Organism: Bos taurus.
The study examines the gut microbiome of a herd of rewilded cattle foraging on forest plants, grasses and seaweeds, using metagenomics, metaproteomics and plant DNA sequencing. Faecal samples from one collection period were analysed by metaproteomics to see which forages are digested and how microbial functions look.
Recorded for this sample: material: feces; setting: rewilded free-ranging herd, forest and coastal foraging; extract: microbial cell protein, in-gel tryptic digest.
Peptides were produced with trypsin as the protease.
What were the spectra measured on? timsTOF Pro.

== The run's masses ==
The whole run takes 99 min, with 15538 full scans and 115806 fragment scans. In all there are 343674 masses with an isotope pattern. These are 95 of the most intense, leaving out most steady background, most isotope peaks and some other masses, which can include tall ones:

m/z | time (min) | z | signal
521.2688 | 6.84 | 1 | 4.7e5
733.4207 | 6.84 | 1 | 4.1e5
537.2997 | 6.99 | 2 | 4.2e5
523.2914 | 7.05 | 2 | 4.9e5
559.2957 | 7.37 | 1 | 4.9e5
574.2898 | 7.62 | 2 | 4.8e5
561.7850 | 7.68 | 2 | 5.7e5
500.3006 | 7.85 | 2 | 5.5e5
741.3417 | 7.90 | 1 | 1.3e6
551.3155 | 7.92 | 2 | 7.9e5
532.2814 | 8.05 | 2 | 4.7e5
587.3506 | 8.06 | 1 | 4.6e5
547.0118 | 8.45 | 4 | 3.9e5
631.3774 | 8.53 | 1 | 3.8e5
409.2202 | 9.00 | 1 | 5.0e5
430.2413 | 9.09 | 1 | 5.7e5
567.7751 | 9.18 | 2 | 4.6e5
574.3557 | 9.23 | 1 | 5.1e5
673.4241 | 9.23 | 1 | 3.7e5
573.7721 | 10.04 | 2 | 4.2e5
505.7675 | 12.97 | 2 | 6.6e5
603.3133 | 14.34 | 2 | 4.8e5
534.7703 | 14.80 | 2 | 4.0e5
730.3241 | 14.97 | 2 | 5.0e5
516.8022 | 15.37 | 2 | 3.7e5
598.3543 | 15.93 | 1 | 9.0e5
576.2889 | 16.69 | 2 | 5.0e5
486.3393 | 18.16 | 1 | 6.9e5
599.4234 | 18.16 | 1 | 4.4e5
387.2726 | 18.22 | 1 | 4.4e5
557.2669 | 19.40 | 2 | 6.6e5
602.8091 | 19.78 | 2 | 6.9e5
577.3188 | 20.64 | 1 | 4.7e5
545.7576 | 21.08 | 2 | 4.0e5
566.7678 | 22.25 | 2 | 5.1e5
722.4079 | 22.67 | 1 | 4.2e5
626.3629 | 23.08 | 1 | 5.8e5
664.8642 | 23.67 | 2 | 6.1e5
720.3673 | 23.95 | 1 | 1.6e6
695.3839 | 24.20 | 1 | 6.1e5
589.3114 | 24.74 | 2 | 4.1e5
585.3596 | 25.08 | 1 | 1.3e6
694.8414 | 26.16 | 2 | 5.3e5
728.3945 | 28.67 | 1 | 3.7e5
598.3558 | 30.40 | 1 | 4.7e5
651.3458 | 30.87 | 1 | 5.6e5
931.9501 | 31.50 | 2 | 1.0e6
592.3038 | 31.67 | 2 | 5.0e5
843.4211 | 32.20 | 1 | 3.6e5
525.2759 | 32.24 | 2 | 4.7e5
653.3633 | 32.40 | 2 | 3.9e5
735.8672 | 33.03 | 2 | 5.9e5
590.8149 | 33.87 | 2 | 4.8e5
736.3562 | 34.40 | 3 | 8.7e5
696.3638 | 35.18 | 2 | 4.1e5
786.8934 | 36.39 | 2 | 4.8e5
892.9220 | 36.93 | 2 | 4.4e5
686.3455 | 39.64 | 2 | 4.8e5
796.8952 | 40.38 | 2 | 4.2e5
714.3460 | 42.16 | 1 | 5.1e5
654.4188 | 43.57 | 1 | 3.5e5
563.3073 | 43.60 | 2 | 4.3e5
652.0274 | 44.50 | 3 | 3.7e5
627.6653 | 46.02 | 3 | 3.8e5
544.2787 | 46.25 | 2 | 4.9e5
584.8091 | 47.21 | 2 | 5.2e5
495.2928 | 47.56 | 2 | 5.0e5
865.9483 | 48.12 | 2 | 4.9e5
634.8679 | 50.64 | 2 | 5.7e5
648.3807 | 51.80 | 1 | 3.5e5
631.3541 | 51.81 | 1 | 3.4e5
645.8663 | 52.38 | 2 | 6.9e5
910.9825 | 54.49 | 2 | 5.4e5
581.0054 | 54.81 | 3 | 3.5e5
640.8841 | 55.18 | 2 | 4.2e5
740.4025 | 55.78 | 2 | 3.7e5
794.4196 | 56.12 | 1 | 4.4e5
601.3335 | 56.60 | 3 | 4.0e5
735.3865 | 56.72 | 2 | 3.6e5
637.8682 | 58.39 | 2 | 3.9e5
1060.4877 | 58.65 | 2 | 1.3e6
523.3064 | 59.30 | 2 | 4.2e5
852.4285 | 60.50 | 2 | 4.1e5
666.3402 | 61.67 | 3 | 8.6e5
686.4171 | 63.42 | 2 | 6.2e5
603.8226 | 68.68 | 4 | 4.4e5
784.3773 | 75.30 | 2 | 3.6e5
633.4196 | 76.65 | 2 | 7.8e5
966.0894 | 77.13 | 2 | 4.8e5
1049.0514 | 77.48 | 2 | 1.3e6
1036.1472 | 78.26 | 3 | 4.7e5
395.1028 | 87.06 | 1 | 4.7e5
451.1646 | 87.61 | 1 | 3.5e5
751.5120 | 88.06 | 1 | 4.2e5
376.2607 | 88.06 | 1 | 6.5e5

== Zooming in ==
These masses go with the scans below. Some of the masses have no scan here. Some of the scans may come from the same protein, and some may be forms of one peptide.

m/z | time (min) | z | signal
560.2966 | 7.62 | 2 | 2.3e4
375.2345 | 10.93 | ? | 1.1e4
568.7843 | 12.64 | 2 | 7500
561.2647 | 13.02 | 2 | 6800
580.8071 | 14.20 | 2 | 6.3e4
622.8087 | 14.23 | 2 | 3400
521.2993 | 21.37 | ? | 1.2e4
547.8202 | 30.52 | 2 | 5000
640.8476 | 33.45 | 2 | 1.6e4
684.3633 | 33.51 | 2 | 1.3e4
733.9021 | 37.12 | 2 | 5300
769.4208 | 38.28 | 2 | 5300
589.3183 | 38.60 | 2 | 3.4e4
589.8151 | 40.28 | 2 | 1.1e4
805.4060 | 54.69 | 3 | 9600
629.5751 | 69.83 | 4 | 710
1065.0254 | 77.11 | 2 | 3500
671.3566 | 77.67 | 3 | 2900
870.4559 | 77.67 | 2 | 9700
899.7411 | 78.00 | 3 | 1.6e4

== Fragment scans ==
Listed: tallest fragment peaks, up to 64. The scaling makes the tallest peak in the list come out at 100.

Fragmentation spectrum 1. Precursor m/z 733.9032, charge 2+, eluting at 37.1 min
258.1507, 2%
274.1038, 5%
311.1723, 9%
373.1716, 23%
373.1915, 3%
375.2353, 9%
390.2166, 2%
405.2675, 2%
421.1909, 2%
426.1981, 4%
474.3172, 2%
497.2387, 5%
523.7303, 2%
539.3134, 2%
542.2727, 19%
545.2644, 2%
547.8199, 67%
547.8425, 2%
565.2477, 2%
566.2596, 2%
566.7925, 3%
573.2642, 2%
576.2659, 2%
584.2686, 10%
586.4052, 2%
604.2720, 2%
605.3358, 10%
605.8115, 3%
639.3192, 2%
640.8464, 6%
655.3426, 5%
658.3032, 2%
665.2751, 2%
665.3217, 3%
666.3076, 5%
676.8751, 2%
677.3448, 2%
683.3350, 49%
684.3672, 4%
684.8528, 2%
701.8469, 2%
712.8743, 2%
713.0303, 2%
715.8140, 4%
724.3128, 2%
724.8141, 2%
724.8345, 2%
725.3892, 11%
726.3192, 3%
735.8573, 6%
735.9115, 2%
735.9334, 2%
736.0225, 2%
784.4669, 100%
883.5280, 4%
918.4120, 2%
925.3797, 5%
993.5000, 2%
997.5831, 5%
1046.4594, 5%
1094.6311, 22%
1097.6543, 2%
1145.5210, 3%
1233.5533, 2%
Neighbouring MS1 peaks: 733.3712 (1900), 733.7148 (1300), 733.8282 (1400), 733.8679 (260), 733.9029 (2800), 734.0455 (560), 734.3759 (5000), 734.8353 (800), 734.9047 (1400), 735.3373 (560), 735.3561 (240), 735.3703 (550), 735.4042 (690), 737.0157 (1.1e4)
Rank 1: VSADPNVPNVVVTR
Chance of being right: 0.99
From: Rho GDP-dissociation inhibitor 1 (ARHGDIA, P19803)
Assigned peaks:
* 375.2353 = y3
* 784.4669 = y7
* 883.5280 = y8
* 997.5831 = y9
* 1094.6311 = y10
* 547.8199 = y10^2+
* 605.3358 = y11^2+
* 640.8464 = y12^2+
* 684.3672 = y13^2+
* 373.1716 = b4
* 584.2686 = b6
* 683.3350 = b7
* 993.5000 = b10
* 566.2596 = b6-H2O
* 665.3217 = b7-H2O
* 666.3076 = b7-NH3
* 655.3426 = a7
* 725.3892 = parent-NH3^2+
* 274.1038 = int. SAD
* 311.1723 = int. PNV
* 426.1981 = int. DPNV

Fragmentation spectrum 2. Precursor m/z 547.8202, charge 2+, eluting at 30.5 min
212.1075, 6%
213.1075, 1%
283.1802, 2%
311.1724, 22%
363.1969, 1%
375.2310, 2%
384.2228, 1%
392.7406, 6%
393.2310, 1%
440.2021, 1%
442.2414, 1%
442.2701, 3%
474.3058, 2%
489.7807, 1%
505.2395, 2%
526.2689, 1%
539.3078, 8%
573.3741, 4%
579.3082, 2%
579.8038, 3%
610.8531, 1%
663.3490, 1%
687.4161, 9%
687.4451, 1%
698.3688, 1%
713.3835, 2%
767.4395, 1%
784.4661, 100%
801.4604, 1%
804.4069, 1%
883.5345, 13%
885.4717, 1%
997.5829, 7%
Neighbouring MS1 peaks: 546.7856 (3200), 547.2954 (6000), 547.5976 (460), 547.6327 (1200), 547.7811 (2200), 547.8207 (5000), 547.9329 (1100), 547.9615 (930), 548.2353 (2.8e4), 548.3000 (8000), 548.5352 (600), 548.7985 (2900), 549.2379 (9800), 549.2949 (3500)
Against scan 1, the neutral mass is about 372.17 Da lighter. Shared peaks include that scan's y3, y7, y8 and y9. Shifted by that mass: scan 1's b7 to 311.1724 (b3 here).
Rank 1: PNVPNVVVTR
Chance of being right: 0.99
From: Rho GDP-dissociation inhibitor 1 (ARHGDIA, P19803)
Assigned peaks:
* 375.2310 = y3
* 474.3058 = y4
* 573.3741 = y5
* 687.4161 = y6
* 784.4661 = y7
* 392.7406 = y7^2+
* 883.5345 = y8
* 442.2701 = y8^2+
* 997.5829 = y9
* 311.1724 = b3
* 767.4395 = y7-NH3
* 384.2228 = y7-NH3^2+
* 505.2395 = b5-NH3
* 801.4604 = b8-H2O
* 283.1802 = a3
* 539.3078 = parent-NH3^2+

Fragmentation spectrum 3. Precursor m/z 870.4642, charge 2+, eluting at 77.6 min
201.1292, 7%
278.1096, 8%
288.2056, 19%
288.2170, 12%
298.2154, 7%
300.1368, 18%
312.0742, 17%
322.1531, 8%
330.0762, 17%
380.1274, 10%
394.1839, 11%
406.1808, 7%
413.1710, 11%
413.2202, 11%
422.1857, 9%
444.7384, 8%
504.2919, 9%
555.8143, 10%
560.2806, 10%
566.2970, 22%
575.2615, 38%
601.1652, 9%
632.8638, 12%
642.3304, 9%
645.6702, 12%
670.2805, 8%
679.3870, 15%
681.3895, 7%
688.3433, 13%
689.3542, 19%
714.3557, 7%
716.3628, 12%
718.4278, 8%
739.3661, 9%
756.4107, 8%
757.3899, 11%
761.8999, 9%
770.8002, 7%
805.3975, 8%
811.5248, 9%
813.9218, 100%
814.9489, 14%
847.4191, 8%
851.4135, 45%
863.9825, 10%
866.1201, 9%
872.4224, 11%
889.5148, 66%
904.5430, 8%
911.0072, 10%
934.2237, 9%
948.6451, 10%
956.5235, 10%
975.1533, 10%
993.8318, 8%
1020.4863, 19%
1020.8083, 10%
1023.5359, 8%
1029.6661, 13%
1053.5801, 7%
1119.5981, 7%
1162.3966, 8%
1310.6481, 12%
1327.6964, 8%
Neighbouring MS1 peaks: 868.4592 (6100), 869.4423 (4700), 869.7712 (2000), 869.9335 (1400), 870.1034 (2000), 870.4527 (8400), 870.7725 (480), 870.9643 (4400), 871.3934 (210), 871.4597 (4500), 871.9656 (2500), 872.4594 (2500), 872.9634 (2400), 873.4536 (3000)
Rank 1: IPW[+15.9949]FQYPIIYDIR
Chance of being right: 0.65
Other candidates: IP[+15.9949]WFQYPIIYDIR [0.10]
The fragments leave the site open.
From: Prohibitin-2 (PHB2, Q2HJ97), if the peptide is right
Assigned peaks, assuming the first:
* 288.2056 = y2
* 566.2970 = y4
* 679.3870 = y5
* 889.5148 = y7
* 1327.6964 = y10
* 813.9218 = y12^2+
* 413.2202 = b3
* 560.2806 = b4
* 688.3433 = b5
* 851.4135 = b6
* 805.3975 = y12-NH3^2+
* 575.2615 = int. PW[+15.9949]FQ

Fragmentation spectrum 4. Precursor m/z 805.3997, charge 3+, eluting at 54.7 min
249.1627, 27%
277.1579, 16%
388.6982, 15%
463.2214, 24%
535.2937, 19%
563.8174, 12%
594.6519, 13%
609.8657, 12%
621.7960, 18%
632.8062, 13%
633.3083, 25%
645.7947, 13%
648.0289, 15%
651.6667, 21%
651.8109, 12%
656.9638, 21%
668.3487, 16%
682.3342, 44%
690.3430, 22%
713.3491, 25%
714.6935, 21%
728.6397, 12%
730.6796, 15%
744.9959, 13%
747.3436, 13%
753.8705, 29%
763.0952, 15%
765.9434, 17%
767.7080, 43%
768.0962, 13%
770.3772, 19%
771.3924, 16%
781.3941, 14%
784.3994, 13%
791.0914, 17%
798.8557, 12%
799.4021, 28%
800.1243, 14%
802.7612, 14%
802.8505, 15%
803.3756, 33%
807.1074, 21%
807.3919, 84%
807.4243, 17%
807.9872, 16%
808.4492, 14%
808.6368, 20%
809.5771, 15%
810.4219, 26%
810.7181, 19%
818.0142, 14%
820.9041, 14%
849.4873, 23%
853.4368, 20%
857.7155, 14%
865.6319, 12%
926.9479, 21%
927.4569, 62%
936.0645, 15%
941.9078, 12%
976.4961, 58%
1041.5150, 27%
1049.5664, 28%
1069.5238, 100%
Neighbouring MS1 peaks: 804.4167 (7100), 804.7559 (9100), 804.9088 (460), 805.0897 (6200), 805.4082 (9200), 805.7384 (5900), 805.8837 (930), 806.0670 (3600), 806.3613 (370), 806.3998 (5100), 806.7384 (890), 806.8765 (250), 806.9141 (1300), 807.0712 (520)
Rank 1: LYGEVM[+15.9949]SPLFPKPYPNNFER
Chance of being right: 0.60
From: Complement C1r subcomponent (C1R, A0A3Q1MGP1), if the peptide is right
Assigned peaks:
* 853.4368 = y14^2+
* 926.9479 = y15^2+
* 976.4961 = y16^2+
* 1069.5238 = y18^2+
* 713.3491 = y18^3+
* 767.7080 = y19^3+
* 277.1579 = b2
* 463.2214 = b4
* 249.1627 = a2
* 799.4021 = parent-H2O^3+

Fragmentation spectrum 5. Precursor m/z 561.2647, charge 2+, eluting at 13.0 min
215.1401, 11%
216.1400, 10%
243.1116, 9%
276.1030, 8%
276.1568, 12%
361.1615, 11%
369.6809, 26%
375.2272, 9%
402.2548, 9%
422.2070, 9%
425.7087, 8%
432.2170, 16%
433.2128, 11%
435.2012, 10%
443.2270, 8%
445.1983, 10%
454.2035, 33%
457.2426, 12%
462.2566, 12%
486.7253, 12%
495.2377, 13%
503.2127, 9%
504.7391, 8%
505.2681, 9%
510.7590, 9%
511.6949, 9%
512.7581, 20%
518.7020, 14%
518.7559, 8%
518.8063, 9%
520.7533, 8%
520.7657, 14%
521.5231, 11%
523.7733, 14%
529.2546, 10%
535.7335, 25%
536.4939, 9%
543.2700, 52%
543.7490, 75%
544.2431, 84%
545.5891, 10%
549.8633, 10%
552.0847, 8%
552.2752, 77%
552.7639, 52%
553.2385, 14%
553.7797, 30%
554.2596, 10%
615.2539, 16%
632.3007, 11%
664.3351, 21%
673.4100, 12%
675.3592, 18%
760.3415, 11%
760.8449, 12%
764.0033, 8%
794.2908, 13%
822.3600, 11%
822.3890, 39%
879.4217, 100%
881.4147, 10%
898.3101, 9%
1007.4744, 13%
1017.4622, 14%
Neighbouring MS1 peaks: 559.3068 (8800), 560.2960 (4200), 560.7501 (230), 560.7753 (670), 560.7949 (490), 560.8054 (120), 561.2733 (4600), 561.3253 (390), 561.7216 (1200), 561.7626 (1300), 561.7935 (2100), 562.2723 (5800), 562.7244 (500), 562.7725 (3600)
Rank 1: NQGGTW[+15.9949]SVEK
Chance of being right: 0.90
From: Methanethiol oxidase (SELENBP1, Q2KJ32)
Assigned peaks:
* 276.1568 = y2
* 375.2272 = y3
* 462.2566 = y4
* 664.3351 = y5
* 822.3890 = y7
* 879.4217 = y8
* 1007.4744 = y9
* 243.1116 = b2
* 495.2377 = y9-H2O^2+

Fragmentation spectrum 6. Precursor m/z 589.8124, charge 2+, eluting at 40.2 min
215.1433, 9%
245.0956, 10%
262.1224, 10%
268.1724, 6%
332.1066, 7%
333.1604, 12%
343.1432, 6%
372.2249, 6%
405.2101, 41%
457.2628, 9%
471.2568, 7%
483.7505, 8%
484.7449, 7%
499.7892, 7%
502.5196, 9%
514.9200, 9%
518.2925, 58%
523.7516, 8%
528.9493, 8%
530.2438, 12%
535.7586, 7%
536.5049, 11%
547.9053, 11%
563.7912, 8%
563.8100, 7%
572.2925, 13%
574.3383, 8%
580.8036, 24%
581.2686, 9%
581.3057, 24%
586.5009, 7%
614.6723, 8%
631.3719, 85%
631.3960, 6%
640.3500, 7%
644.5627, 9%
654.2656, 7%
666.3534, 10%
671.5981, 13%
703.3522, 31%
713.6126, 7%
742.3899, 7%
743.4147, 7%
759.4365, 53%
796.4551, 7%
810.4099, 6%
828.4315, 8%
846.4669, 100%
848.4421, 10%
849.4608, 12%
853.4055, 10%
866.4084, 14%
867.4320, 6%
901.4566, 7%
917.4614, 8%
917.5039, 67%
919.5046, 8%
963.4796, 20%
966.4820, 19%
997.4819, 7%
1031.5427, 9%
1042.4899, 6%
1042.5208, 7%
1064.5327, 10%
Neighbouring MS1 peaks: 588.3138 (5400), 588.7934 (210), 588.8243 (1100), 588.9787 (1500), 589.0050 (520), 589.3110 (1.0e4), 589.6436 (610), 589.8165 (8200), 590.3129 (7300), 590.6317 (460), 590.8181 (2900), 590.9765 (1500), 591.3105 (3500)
Rank 1: FNASQLITQ[+0.9840]R
Chance of being right: 0.98
From: Prohibitin-2 (PHB2, Q2HJ97)
Assigned peaks:
* 405.2101 = y3
* 518.2925 = y4
* 631.3719 = y5
* 759.4365 = y6
* 846.4669 = y7
* 917.5039 = y8
* 1031.5427 = y9
* 262.1224 = b2
* 333.1604 = b3
* 245.0956 = b2-NH3
* 530.2438 = b5-H2O
* 580.8036 = parent-H2O^2+
* 581.3057 = parent-NH3^2+
* 457.2628 = int. LITQ[+0.9840]

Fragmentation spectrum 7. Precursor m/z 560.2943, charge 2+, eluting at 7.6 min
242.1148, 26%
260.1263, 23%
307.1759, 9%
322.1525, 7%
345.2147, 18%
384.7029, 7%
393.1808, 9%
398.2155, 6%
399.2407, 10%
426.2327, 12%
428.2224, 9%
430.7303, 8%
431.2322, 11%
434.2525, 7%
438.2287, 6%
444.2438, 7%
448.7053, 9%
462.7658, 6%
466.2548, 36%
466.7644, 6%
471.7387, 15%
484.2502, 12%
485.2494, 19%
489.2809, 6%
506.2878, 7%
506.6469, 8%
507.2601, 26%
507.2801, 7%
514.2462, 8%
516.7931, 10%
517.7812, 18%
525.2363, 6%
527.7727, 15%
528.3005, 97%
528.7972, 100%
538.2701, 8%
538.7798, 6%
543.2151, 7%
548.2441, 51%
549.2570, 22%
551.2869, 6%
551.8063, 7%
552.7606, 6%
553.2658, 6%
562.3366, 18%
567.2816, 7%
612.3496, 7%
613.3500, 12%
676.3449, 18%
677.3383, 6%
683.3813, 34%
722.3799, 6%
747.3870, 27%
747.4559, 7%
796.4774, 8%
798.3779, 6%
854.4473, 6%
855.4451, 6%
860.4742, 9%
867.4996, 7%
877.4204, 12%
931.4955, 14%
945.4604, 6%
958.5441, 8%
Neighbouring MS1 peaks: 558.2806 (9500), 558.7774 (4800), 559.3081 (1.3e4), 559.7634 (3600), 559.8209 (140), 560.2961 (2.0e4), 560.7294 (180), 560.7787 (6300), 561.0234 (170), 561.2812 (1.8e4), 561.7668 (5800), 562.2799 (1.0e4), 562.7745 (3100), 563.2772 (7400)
Rank 1: STALAKPQ[+0.9840]M[+15.9949]R
Chance of being right: 0.95
From: Cytochrome c oxidase subunit 6C (COX6C, P04038)
Assigned peaks:
* 322.1525 = y2
* 548.2441 = y4
* 676.3449 = y5
* 747.3870 = y6
* 860.4742 = y7
* 430.7303 = y7^2+
* 931.4955 = y8
* 466.2548 = y8^2+
* 260.1263 = b3
* 444.2438 = b5
* 945.4604 = b9
* 484.2502 = y4-CH4SO
* 683.3813 = y6-CH4SO
* 867.4996 = y8-CH4SO
* 434.2525 = y8-CH4SO^2+
* 242.1148 = b3-H2O
* 426.2327 = b5-H2O
* 551.2869 = parent-H2O^2+

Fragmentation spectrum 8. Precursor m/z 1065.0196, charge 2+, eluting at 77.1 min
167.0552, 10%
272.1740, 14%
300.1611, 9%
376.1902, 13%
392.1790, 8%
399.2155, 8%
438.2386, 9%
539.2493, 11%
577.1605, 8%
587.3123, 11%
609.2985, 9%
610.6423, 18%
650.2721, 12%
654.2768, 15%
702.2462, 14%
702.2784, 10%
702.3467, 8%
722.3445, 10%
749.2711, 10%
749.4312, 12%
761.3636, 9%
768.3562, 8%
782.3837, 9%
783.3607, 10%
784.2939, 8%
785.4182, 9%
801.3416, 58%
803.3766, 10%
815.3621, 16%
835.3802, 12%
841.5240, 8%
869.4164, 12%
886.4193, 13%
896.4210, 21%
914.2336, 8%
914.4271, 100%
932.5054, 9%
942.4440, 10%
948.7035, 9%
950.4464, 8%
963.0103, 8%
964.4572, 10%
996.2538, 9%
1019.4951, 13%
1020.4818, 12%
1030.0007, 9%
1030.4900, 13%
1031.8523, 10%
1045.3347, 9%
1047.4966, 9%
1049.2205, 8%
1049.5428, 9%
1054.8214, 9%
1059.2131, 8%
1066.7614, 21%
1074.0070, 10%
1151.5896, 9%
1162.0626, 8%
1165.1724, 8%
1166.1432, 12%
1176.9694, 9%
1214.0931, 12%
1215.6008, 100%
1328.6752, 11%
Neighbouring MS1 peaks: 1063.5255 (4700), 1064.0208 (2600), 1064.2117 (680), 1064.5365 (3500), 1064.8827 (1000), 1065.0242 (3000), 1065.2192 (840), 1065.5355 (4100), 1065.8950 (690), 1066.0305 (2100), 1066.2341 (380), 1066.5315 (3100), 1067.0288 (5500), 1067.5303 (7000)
Rank 1: VFEYDFLPVGDM[+15.9949]LDSLPR
Chance of being right: 0.90
From: Acyl-coenzyme A oxidase (ACOX3, A0AAA9SE78)
Assigned peaks:
* 272.1740 = y2
* 587.3123 = y5
* 1019.4951 = y9
* 1215.6008 = y11
* 1328.6752 = y12
* 376.1902 = b3
* 539.2493 = b4
* 654.2768 = b5
* 801.3416 = b6
* 914.4271 = b7
* 896.4210 = b7-H2O

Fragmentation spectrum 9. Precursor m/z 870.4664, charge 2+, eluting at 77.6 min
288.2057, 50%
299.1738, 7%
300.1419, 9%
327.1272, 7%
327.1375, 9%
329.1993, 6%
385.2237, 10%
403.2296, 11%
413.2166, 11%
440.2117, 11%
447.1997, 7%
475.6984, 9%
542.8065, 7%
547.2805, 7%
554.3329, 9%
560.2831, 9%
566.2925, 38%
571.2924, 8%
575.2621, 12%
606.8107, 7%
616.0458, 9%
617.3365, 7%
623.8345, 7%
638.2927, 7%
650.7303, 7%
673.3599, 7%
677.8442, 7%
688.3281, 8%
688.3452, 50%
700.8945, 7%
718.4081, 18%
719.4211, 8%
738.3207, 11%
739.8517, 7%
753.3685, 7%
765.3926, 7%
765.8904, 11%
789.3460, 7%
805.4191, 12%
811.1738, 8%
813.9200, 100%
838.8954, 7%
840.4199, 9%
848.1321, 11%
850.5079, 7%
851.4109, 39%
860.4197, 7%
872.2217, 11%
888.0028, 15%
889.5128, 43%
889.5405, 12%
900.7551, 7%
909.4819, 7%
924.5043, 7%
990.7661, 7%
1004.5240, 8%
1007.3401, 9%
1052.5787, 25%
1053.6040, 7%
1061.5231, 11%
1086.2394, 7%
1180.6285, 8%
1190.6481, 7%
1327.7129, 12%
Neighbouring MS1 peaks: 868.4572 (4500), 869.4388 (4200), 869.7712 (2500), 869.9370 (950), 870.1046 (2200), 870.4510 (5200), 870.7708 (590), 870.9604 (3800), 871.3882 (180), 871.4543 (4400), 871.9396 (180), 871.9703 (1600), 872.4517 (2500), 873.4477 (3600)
Rank 1: IPW[+15.9949]FQYPIIYDIR
Chance of being right: 0.75
From: Prohibitin-2 (PHB2, Q2HJ97), if the peptide is right
Assigned peaks:
* 288.2057 = y2
* 403.2296 = y3
* 566.2925 = y4
* 889.5128 = y7
* 1052.5787 = y8
* 1180.6285 = y9
* 1327.7129 = y10
* 765.3926 = y11^2+
* 813.9200 = y12^2+
* 413.2166 = b3
* 560.2831 = b4
* 688.3452 = b5
* 851.4109 = b6
* 385.2237 = a3
* 447.1997 = int. PW[+15.9949]F
* 575.2621 = int. PW[+15.9949]FQ
* 738.3207 = int. PW[+15.9949]FQY
* 765.8904 = y11^2+ isotope

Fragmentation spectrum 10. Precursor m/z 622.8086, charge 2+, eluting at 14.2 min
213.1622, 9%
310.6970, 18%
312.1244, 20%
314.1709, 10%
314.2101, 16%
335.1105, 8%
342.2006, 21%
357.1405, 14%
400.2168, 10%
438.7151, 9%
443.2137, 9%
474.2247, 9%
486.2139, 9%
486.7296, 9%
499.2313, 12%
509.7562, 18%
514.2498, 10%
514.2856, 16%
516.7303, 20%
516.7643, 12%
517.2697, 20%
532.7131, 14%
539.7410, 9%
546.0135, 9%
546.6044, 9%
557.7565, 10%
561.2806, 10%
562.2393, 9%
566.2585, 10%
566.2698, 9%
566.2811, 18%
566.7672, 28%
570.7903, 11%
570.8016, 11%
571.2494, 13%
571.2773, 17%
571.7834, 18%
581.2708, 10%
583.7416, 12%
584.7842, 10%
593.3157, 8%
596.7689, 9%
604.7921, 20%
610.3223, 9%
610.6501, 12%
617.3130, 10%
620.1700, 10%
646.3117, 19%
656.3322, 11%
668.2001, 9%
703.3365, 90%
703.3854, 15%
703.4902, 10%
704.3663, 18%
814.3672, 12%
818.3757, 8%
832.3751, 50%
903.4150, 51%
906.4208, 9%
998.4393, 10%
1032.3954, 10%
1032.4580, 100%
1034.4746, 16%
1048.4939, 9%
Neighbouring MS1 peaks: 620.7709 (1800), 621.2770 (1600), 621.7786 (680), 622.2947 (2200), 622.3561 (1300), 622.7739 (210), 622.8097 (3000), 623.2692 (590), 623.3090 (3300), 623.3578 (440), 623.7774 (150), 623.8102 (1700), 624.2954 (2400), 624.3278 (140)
Rank 1: IVQ[+0.9840]AEGEAEAAR
Chance of being right: 0.99
From: Prohibitin-2 (PHB2, Q2HJ97)
Assigned peaks:
* 517.2697 = y5
* 646.3117 = y6
* 703.3365 = y7
* 832.3751 = y8
* 903.4150 = y9
* 1032.4580 = y10
* 516.7303 = y10^2+
* 566.2698 = y11^2+
* 213.1622 = b2
* 342.2006 = b3
* 814.3672 = y8-H2O
* 557.7565 = y11-NH3^2+
* 314.2101 = a3

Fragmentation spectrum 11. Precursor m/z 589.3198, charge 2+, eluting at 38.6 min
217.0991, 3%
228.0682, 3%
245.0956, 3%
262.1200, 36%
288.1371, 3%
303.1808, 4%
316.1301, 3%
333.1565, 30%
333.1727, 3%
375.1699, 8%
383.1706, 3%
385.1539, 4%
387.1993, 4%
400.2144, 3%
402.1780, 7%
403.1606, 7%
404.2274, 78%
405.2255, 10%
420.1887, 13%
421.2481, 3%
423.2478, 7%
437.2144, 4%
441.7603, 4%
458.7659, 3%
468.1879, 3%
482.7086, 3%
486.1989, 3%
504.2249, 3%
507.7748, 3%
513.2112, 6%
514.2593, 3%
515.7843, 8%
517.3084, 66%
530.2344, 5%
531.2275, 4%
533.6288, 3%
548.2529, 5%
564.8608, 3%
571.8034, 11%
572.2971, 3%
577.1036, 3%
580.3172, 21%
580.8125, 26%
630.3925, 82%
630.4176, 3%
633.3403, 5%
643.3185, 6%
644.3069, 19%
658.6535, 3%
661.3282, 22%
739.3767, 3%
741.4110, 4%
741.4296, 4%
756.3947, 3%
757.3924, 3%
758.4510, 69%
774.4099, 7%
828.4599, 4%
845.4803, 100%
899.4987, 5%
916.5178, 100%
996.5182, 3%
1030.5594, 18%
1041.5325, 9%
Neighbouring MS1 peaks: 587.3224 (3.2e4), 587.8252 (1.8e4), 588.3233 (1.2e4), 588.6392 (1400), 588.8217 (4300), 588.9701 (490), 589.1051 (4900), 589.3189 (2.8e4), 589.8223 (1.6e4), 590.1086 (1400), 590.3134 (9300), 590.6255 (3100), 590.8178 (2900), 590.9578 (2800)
Compared with scan 6, the neutral mass is about 0.99 Da lighter. Shared peaks include that scan's b2 and b3. Shifted by that mass: scan 6's y3 to 404.2274, y4 to 517.3084, y5 to 630.3925, y6 to 758.4510, y7 to 845.4803.
Rank 1: FNASQLITQR
Chance of being right: 0.99
From: Prohibitin-2 (PHB2, Q2HJ97)
Assigned peaks:
* 303.1808 = y2
* 404.2274 = y3
* 517.3084 = y4
* 630.3925 = y5
* 758.4510 = y6
* 845.4803 = y7
* 423.2478 = y7^2+
* 916.5178 = y8
* 458.7659 = y8^2+
* 1030.5594 = y9
* 515.7843 = y9^2+
* 262.1200 = b2
* 333.1565 = b3
* 420.1887 = b4
* 548.2529 = b5
* 661.3282 = b6
* 774.4099 = b7
* 387.1993 = y3-NH3
* 741.4296 = y6-NH3
* 828.4599 = y7-NH3
* 899.4987 = y8-NH3
* 245.0956 = b2-NH3
* 316.1301 = b3-NH3
* 402.1780 = b4-H2O
* 403.1606 = b4-NH3
* 530.2344 = b5-H2O
* 531.2275 = b5-NH3
* 643.3185 = b6-H2O
* 644.3069 = b6-NH3
* 756.3947 = b7-H2O
* 757.3924 = b7-NH3
* 580.3172 = parent-H2O^2+
* 580.8125 = parent-NH3^2+

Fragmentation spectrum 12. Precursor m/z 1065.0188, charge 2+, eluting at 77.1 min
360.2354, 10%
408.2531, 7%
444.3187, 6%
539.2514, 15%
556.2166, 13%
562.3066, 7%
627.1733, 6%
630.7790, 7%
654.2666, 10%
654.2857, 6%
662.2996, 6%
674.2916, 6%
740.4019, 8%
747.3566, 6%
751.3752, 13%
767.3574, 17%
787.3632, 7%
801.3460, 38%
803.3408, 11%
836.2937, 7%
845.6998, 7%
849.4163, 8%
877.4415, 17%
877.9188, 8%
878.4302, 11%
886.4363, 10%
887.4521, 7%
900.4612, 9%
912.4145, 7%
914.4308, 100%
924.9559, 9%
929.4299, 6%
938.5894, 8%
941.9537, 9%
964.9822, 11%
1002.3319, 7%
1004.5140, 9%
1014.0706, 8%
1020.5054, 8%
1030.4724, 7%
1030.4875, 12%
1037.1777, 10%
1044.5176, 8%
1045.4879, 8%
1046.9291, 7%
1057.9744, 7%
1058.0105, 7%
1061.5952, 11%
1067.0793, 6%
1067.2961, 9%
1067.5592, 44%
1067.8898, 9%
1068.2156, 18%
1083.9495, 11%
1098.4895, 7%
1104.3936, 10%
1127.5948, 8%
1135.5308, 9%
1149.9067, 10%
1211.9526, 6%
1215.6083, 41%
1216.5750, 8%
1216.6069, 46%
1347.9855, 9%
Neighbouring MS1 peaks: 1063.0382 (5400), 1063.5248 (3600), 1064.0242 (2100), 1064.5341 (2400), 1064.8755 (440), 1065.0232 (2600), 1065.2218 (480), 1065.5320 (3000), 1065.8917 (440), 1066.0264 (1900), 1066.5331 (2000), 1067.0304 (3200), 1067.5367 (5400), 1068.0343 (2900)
Rank 1: VFEYDFLPVGDM[+15.9949]LDSLPR
Chance of being right: 0.35
From: Acyl-coenzyme A oxidase (ACOX3, A0AAA9SE78), if the peptide is right
Assigned peaks:
* 1215.6083 = y11
* 877.4415 = y15^2+
* 941.9537 = y16^2+
* 539.2514 = b4
* 654.2857 = b5
* 801.3460 = b6
* 914.4308 = b7
* 886.4363 = a7
* 1216.6069 = y11 isotope

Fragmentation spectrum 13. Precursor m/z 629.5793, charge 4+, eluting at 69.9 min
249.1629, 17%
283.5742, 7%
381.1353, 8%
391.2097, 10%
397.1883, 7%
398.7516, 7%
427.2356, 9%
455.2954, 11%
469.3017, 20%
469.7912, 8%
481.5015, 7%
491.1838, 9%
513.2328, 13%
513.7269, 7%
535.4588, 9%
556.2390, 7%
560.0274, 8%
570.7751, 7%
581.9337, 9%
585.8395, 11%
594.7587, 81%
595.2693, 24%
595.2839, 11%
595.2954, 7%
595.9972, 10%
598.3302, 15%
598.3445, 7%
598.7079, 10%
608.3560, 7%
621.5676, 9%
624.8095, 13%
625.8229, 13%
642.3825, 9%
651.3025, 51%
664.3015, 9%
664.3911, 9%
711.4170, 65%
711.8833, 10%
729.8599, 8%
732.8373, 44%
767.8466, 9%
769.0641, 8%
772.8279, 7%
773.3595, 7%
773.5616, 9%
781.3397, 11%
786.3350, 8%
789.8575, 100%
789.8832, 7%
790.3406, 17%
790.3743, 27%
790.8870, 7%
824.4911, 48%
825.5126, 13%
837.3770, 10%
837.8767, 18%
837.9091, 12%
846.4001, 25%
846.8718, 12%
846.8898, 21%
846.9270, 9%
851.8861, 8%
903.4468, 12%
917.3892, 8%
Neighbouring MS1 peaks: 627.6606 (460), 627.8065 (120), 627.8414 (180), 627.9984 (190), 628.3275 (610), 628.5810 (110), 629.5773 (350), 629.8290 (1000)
Rank 1: VNRLDLLLNYLYTSEEEM[+15.9949]KR
Chance of being right: 0.90
From: Caspase-8 (CASP8, Q2LGB8)
Assigned peaks:
* 837.3770 = y6
* 513.2328 = y8^2+
* 594.7587 = y9^2+
* 651.3025 = y10^2+
* 732.8373 = y11^2+
* 789.8575 = y12^2+
* 846.4001 = y13^2+
* 598.3302 = b5
* 711.4170 = b6
* 824.4911 = b7
* 664.3911 = b11^2+
* 781.3397 = y12-NH3^2+
* 837.8767 = y13-NH3^2+

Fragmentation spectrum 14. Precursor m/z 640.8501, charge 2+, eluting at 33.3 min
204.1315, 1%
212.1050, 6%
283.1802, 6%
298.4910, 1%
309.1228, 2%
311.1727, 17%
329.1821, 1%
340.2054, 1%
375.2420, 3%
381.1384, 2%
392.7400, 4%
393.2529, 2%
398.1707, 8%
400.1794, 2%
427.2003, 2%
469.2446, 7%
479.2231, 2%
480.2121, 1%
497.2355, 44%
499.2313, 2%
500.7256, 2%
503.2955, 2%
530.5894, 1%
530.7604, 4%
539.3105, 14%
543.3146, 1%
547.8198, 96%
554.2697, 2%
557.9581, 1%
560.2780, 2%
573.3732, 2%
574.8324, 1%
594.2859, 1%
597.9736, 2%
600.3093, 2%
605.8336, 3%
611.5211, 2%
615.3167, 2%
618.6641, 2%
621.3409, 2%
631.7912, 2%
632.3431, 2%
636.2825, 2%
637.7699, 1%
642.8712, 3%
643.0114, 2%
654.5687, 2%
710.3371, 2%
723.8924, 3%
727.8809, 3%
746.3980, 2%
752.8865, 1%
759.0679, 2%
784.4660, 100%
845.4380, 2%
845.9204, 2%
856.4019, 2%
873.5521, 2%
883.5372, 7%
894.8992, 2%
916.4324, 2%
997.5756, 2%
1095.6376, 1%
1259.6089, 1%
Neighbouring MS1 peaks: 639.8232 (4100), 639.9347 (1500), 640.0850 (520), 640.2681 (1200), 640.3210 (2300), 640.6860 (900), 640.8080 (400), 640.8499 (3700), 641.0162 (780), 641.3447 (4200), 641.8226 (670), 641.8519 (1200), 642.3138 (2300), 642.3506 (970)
Against scan 2, the neutral mass is about 186.06 Da heavier. Recurring here: scan 2's y5, y7, y7^2+, y8 and y9. Shifted by that mass: scan 2's b3 to 497.2355 (b5 here).
Rank 1: ADPNVPNVVVTR
Chance of being right: 0.99
From: Rho GDP-dissociation inhibitor 1 (ARHGDIA, P19803)
Assigned peaks:
* 375.2420 = y3
* 573.3732 = y5
* 784.4660 = y7
* 392.7400 = y7^2+
* 883.5372 = y8
* 997.5756 = y9
* 547.8198 = y10^2+
* 398.1707 = b4
* 497.2355 = b5
* 594.2859 = b6
* 539.3105 = y10-NH3^2+
* 381.1384 = b4-NH3
* 479.2231 = b5-H2O
* 480.2121 = b5-NH3
* 469.2446 = a5
* 632.3431 = parent-NH3^2+
* 212.1050 = int. PN
* 311.1727 = int. PNV

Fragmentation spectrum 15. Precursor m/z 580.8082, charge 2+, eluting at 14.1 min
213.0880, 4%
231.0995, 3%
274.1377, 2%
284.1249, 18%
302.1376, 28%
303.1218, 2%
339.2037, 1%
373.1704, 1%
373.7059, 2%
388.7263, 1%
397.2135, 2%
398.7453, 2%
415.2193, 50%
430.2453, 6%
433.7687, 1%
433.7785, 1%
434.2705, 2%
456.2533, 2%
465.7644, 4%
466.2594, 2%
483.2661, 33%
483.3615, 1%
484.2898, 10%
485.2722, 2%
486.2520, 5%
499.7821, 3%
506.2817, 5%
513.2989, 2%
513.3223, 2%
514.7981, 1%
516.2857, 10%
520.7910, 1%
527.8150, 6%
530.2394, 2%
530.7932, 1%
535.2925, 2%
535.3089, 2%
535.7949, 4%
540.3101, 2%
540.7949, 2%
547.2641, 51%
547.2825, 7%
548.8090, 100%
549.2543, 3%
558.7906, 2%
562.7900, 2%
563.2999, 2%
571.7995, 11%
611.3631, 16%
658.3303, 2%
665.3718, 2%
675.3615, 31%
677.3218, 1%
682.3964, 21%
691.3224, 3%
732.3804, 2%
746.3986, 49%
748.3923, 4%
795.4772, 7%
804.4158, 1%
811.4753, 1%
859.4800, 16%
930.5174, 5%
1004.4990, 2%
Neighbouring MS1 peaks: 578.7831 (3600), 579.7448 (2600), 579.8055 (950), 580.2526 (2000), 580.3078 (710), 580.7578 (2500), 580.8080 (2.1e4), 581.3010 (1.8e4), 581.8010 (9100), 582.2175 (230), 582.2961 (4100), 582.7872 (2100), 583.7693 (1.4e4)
Rank 1: [+42.0106]-STALAKPQM[+15.9949]R
Chance of being right: 0.99
From: Cytochrome c oxidase subunit 6C (COX6C, P04038)
Assigned peaks:
* 547.2641 = y4
* 675.3615 = y5
* 746.3986 = y6
* 373.7059 = y6^2+
* 859.4800 = y7
* 430.2453 = y7^2+
* 930.5174 = y8
* 465.7644 = y8^2+
* 516.2857 = y9^2+
* 231.0995 = b2
* 302.1376 = b3
* 415.2193 = b4
* 486.2520 = b5
* 483.2661 = y4-CH4SO
* 530.2394 = y4-NH3
* 611.3631 = y5-CH4SO
* 658.3303 = y5-NH3
* 682.3964 = y6-CH4SO
* 484.2898 = y9-CH4SO^2+
* 213.0880 = b2-H2O
* 284.1249 = b3-H2O
* 397.2135 = b4-H2O
* 274.1377 = a3
* 548.8090 = parent-CH4SO^2+
* 571.7995 = parent-H2O^2+

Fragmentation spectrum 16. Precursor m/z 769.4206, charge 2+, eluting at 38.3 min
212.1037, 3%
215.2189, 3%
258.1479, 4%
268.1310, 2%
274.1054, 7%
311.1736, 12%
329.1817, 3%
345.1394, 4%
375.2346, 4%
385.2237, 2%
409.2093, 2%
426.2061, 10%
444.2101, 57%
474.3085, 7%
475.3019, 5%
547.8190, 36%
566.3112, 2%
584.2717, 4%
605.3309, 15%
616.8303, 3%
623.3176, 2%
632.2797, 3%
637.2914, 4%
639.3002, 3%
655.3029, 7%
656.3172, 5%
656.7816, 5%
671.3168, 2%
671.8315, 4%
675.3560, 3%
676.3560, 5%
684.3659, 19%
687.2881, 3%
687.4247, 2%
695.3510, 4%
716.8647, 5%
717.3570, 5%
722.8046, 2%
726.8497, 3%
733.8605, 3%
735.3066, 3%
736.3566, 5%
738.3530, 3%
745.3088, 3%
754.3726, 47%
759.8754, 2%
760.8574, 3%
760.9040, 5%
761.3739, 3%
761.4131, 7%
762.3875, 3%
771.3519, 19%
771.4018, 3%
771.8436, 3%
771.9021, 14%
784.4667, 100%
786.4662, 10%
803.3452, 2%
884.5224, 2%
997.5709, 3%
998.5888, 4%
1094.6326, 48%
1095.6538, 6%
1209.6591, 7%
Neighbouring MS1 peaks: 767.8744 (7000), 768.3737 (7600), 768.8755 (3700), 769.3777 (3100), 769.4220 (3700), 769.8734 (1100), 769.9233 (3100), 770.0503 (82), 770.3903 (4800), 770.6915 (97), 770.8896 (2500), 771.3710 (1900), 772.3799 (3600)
Relative to scan 1, the neutral mass is about 71.03 Da heavier. Recurring here: scan 1's y3, y7, y9, y10, y10^2+, y11^2+ and y13^2+. Shifted by that mass: that scan's b4 to 444.2101 (b5 here), b6 to 655.3029 (b7 here), b7 to 754.3726 (b8 here).
Rank 1: AVSADPNVPNVVVTR
Chance of being right: 0.99
From: Rho GDP-dissociation inhibitor 1 (ARHGDIA, P19803)
Assigned peaks:
* 375.2346 = y3
* 474.3085 = y4
* 784.4667 = y7
* 997.5709 = y9
* 1094.6326 = y10
* 547.8190 = y10^2+
* 1209.6591 = y11
* 605.3309 = y11^2+
* 684.3659 = y13^2+
* 258.1479 = b3
* 329.1817 = b4
* 444.2101 = b5
* 655.3029 = b7
* 754.3726 = b8
* 675.3560 = y13-H2O^2+
* 311.1736 = b4-H2O
* 637.2914 = b7-H2O
* 736.3566 = b8-H2O
* 760.9040 = parent-NH3^2+
* 212.1037 = int. PN
* 274.1054 = int. SAD

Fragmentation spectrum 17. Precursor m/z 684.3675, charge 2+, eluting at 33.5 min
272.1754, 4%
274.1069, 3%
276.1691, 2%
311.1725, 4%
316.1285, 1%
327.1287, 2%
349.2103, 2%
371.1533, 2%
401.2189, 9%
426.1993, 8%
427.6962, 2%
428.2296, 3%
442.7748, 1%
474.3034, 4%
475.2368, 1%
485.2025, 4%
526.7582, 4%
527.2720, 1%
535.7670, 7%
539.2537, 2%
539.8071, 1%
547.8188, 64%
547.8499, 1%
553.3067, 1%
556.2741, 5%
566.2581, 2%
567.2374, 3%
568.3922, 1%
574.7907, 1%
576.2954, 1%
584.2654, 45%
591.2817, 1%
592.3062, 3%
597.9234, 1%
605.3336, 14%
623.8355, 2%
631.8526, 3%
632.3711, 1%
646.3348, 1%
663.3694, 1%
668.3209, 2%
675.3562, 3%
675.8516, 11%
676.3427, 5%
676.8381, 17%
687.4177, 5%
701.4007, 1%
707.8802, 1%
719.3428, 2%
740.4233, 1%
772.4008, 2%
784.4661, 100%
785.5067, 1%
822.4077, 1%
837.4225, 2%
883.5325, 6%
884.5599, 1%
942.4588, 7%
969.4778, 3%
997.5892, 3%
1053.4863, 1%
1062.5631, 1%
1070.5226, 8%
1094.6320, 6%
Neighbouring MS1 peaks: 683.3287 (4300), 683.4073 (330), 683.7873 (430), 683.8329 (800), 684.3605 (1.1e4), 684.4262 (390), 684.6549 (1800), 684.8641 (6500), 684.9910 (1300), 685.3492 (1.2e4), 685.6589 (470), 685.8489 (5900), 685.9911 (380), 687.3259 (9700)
Against scan 14, this peptide measures about 87.03 Da heavier. The peaks in common include that scan's y7, y8, y9 and y10^2+. Shifted by that mass: scan 14's b4 to 485.2025 (b5 here), b5 to 584.2654 (b6 here).
Rank 1: SADPNVPNVVVTR
Chance of being right: 0.99
From: Rho GDP-dissociation inhibitor 1 (ARHGDIA, P19803)
Assigned peaks:
* 276.1691 = y2
* 474.3034 = y4
* 687.4177 = y6
* 784.4661 = y7
* 883.5325 = y8
* 997.5892 = y9
* 1094.6320 = y10
* 547.8188 = y10^2+
* 605.3336 = y11^2+
* 274.1069 = b3
* 371.1533 = b4
* 485.2025 = b5
* 584.2654 = b6
* 631.8526 = y12-H2O^2+
* 566.2581 = b6-H2O
* 567.2374 = b6-NH3
* 556.2741 = a6
* 675.3562 = parent-H2O^2+
* 675.8516 = parent-NH3^2+
* 311.1725 = int. PNV
* 327.1287 = int. DPN
* 426.1993 = int. DPNV

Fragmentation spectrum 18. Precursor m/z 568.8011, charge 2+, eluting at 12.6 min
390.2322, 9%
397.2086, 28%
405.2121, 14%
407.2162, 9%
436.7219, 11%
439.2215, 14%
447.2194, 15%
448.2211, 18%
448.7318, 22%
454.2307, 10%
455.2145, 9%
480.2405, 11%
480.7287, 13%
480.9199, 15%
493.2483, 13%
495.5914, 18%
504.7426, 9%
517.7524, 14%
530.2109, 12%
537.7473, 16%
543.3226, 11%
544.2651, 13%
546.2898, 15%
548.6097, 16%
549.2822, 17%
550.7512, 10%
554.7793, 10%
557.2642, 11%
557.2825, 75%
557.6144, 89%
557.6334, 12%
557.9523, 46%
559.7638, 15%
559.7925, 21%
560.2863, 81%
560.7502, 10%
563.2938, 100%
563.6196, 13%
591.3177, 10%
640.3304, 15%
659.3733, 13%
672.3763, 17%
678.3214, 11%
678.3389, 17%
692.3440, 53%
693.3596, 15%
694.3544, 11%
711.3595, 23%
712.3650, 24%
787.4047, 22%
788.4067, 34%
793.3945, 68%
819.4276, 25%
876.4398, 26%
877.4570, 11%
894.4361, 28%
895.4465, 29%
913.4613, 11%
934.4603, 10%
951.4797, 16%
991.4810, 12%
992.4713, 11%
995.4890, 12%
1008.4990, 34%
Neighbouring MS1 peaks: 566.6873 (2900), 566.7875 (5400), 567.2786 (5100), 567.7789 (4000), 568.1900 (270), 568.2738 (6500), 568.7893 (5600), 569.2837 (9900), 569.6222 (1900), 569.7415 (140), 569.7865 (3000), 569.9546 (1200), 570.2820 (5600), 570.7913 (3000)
Rank 1: KGYELVEGNK
Chance of being right: 0.99
From: Complement C1r subcomponent (C1R, A0A3Q1MGP1)
Assigned peaks:
* 447.2194 = y4
* 546.2898 = y5
* 659.3733 = y6
* 788.4067 = y7
* 951.4797 = y8
* 1008.4990 = y9
* 591.3177 = b5
* 819.4276 = b7
* 876.4398 = b8
* 934.4603 = y8-NH3
* 991.4810 = y9-NH3
* 672.3763 = b6-H2O
* 559.7925 = parent-H2O^2+
* 560.2863 = parent-NH3^2+

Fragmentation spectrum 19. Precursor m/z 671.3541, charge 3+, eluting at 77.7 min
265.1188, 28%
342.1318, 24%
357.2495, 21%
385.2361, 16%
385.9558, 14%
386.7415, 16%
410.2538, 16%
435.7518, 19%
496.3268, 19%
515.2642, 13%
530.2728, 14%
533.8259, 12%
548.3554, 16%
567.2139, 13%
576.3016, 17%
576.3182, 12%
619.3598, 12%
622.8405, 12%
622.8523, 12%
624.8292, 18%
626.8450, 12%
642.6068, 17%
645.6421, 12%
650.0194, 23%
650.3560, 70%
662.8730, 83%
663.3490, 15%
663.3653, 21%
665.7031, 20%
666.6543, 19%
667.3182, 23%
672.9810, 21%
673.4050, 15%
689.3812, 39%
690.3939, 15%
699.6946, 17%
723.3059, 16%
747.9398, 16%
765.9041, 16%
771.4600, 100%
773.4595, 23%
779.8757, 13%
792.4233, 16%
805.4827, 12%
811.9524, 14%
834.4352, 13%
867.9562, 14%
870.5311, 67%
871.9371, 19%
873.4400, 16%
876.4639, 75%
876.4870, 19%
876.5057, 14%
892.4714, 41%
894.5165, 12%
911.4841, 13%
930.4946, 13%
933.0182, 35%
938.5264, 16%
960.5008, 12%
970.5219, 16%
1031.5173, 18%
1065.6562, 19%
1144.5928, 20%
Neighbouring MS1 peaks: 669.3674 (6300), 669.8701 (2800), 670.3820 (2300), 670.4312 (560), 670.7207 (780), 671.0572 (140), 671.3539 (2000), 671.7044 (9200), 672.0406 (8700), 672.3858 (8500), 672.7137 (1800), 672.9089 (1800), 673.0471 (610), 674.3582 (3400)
Rank 1: M[+15.9949]LEENNLSFLKELLFR
Chance of being right: 0.90
From: Caspase-8 (CASP8, Q2LGB8)
Assigned peaks:
* 548.3554 = y4
* 805.4827 = y6
* 1065.6562 = y8
* 690.3939 = y11^2+
* 811.9524 = y13^2+
* 876.4639 = y14^2+
* 933.0182 = y15^2+
* 867.9562 = y14-NH3^2+
* 650.0194 = parent-CH4SO^3+

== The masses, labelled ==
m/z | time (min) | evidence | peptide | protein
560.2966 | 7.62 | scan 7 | STALAKPQ[+0.9840]M[+15.9949]R | COX6C
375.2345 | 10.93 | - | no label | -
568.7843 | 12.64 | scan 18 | KGYELVEGNK | C1R
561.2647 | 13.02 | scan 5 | NQGGTW[+15.9949]SVEK | SELENBP1
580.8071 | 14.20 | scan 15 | [+42.0106]-STALAKPQM[+15.9949]R | COX6C
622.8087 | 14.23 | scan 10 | IVQ[+0.9840]AEGEAEAAR | PHB2
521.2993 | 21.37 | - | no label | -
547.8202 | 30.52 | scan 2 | PNVPNVVVTR | ARHGDIA
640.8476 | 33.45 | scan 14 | ADPNVPNVVVTR | ARHGDIA
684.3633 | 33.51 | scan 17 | SADPNVPNVVVTR | ARHGDIA
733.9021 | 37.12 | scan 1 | VSADPNVPNVVVTR | ARHGDIA
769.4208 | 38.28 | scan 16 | AVSADPNVPNVVVTR | ARHGDIA
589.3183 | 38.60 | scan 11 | FNASQLITQR | PHB2
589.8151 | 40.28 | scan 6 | FNASQLITQ[+0.9840]R | PHB2
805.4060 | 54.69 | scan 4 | LYGEVM[+15.9949]SPLFPKPYPNNFER (uncertain) | C1R, if the peptide is right
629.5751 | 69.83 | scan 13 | VNRLDLLLNYLYTSEEEM[+15.9949]KR | CASP8
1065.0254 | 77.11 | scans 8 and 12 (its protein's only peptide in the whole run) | VFEYDFLPVGDM[+15.9949]LDSLPR | ACOX3 (rests on one peptide)
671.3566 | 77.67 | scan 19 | M[+15.9949]LEENNLSFLKELLFR | CASP8
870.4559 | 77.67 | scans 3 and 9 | IPW[+15.9949]FQYPIIYDIR (uncertain) | PHB2, if the peptide is right
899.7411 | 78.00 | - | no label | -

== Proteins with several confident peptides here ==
- Scans 1, 2, 14, 16 and 17: 5 peptides of Rho GDP-dissociation inhibitor 1 (ARHGDIA, P19803). These scans cover residues 60-74 of its 204 residues.
- Scans 6, 10 and 11: 2 peptides of Prohibitin-2 (PHB2, Q2HJ97). These scans cover residues 148-157 and 225-236 of its 299 residues. Scans 3 and 9 may belong here too.
- Scans 13 and 19: 2 peptides of Caspase-8 (CASP8, Q2LGB8). These scans cover residues 53-88 of its 485 residues.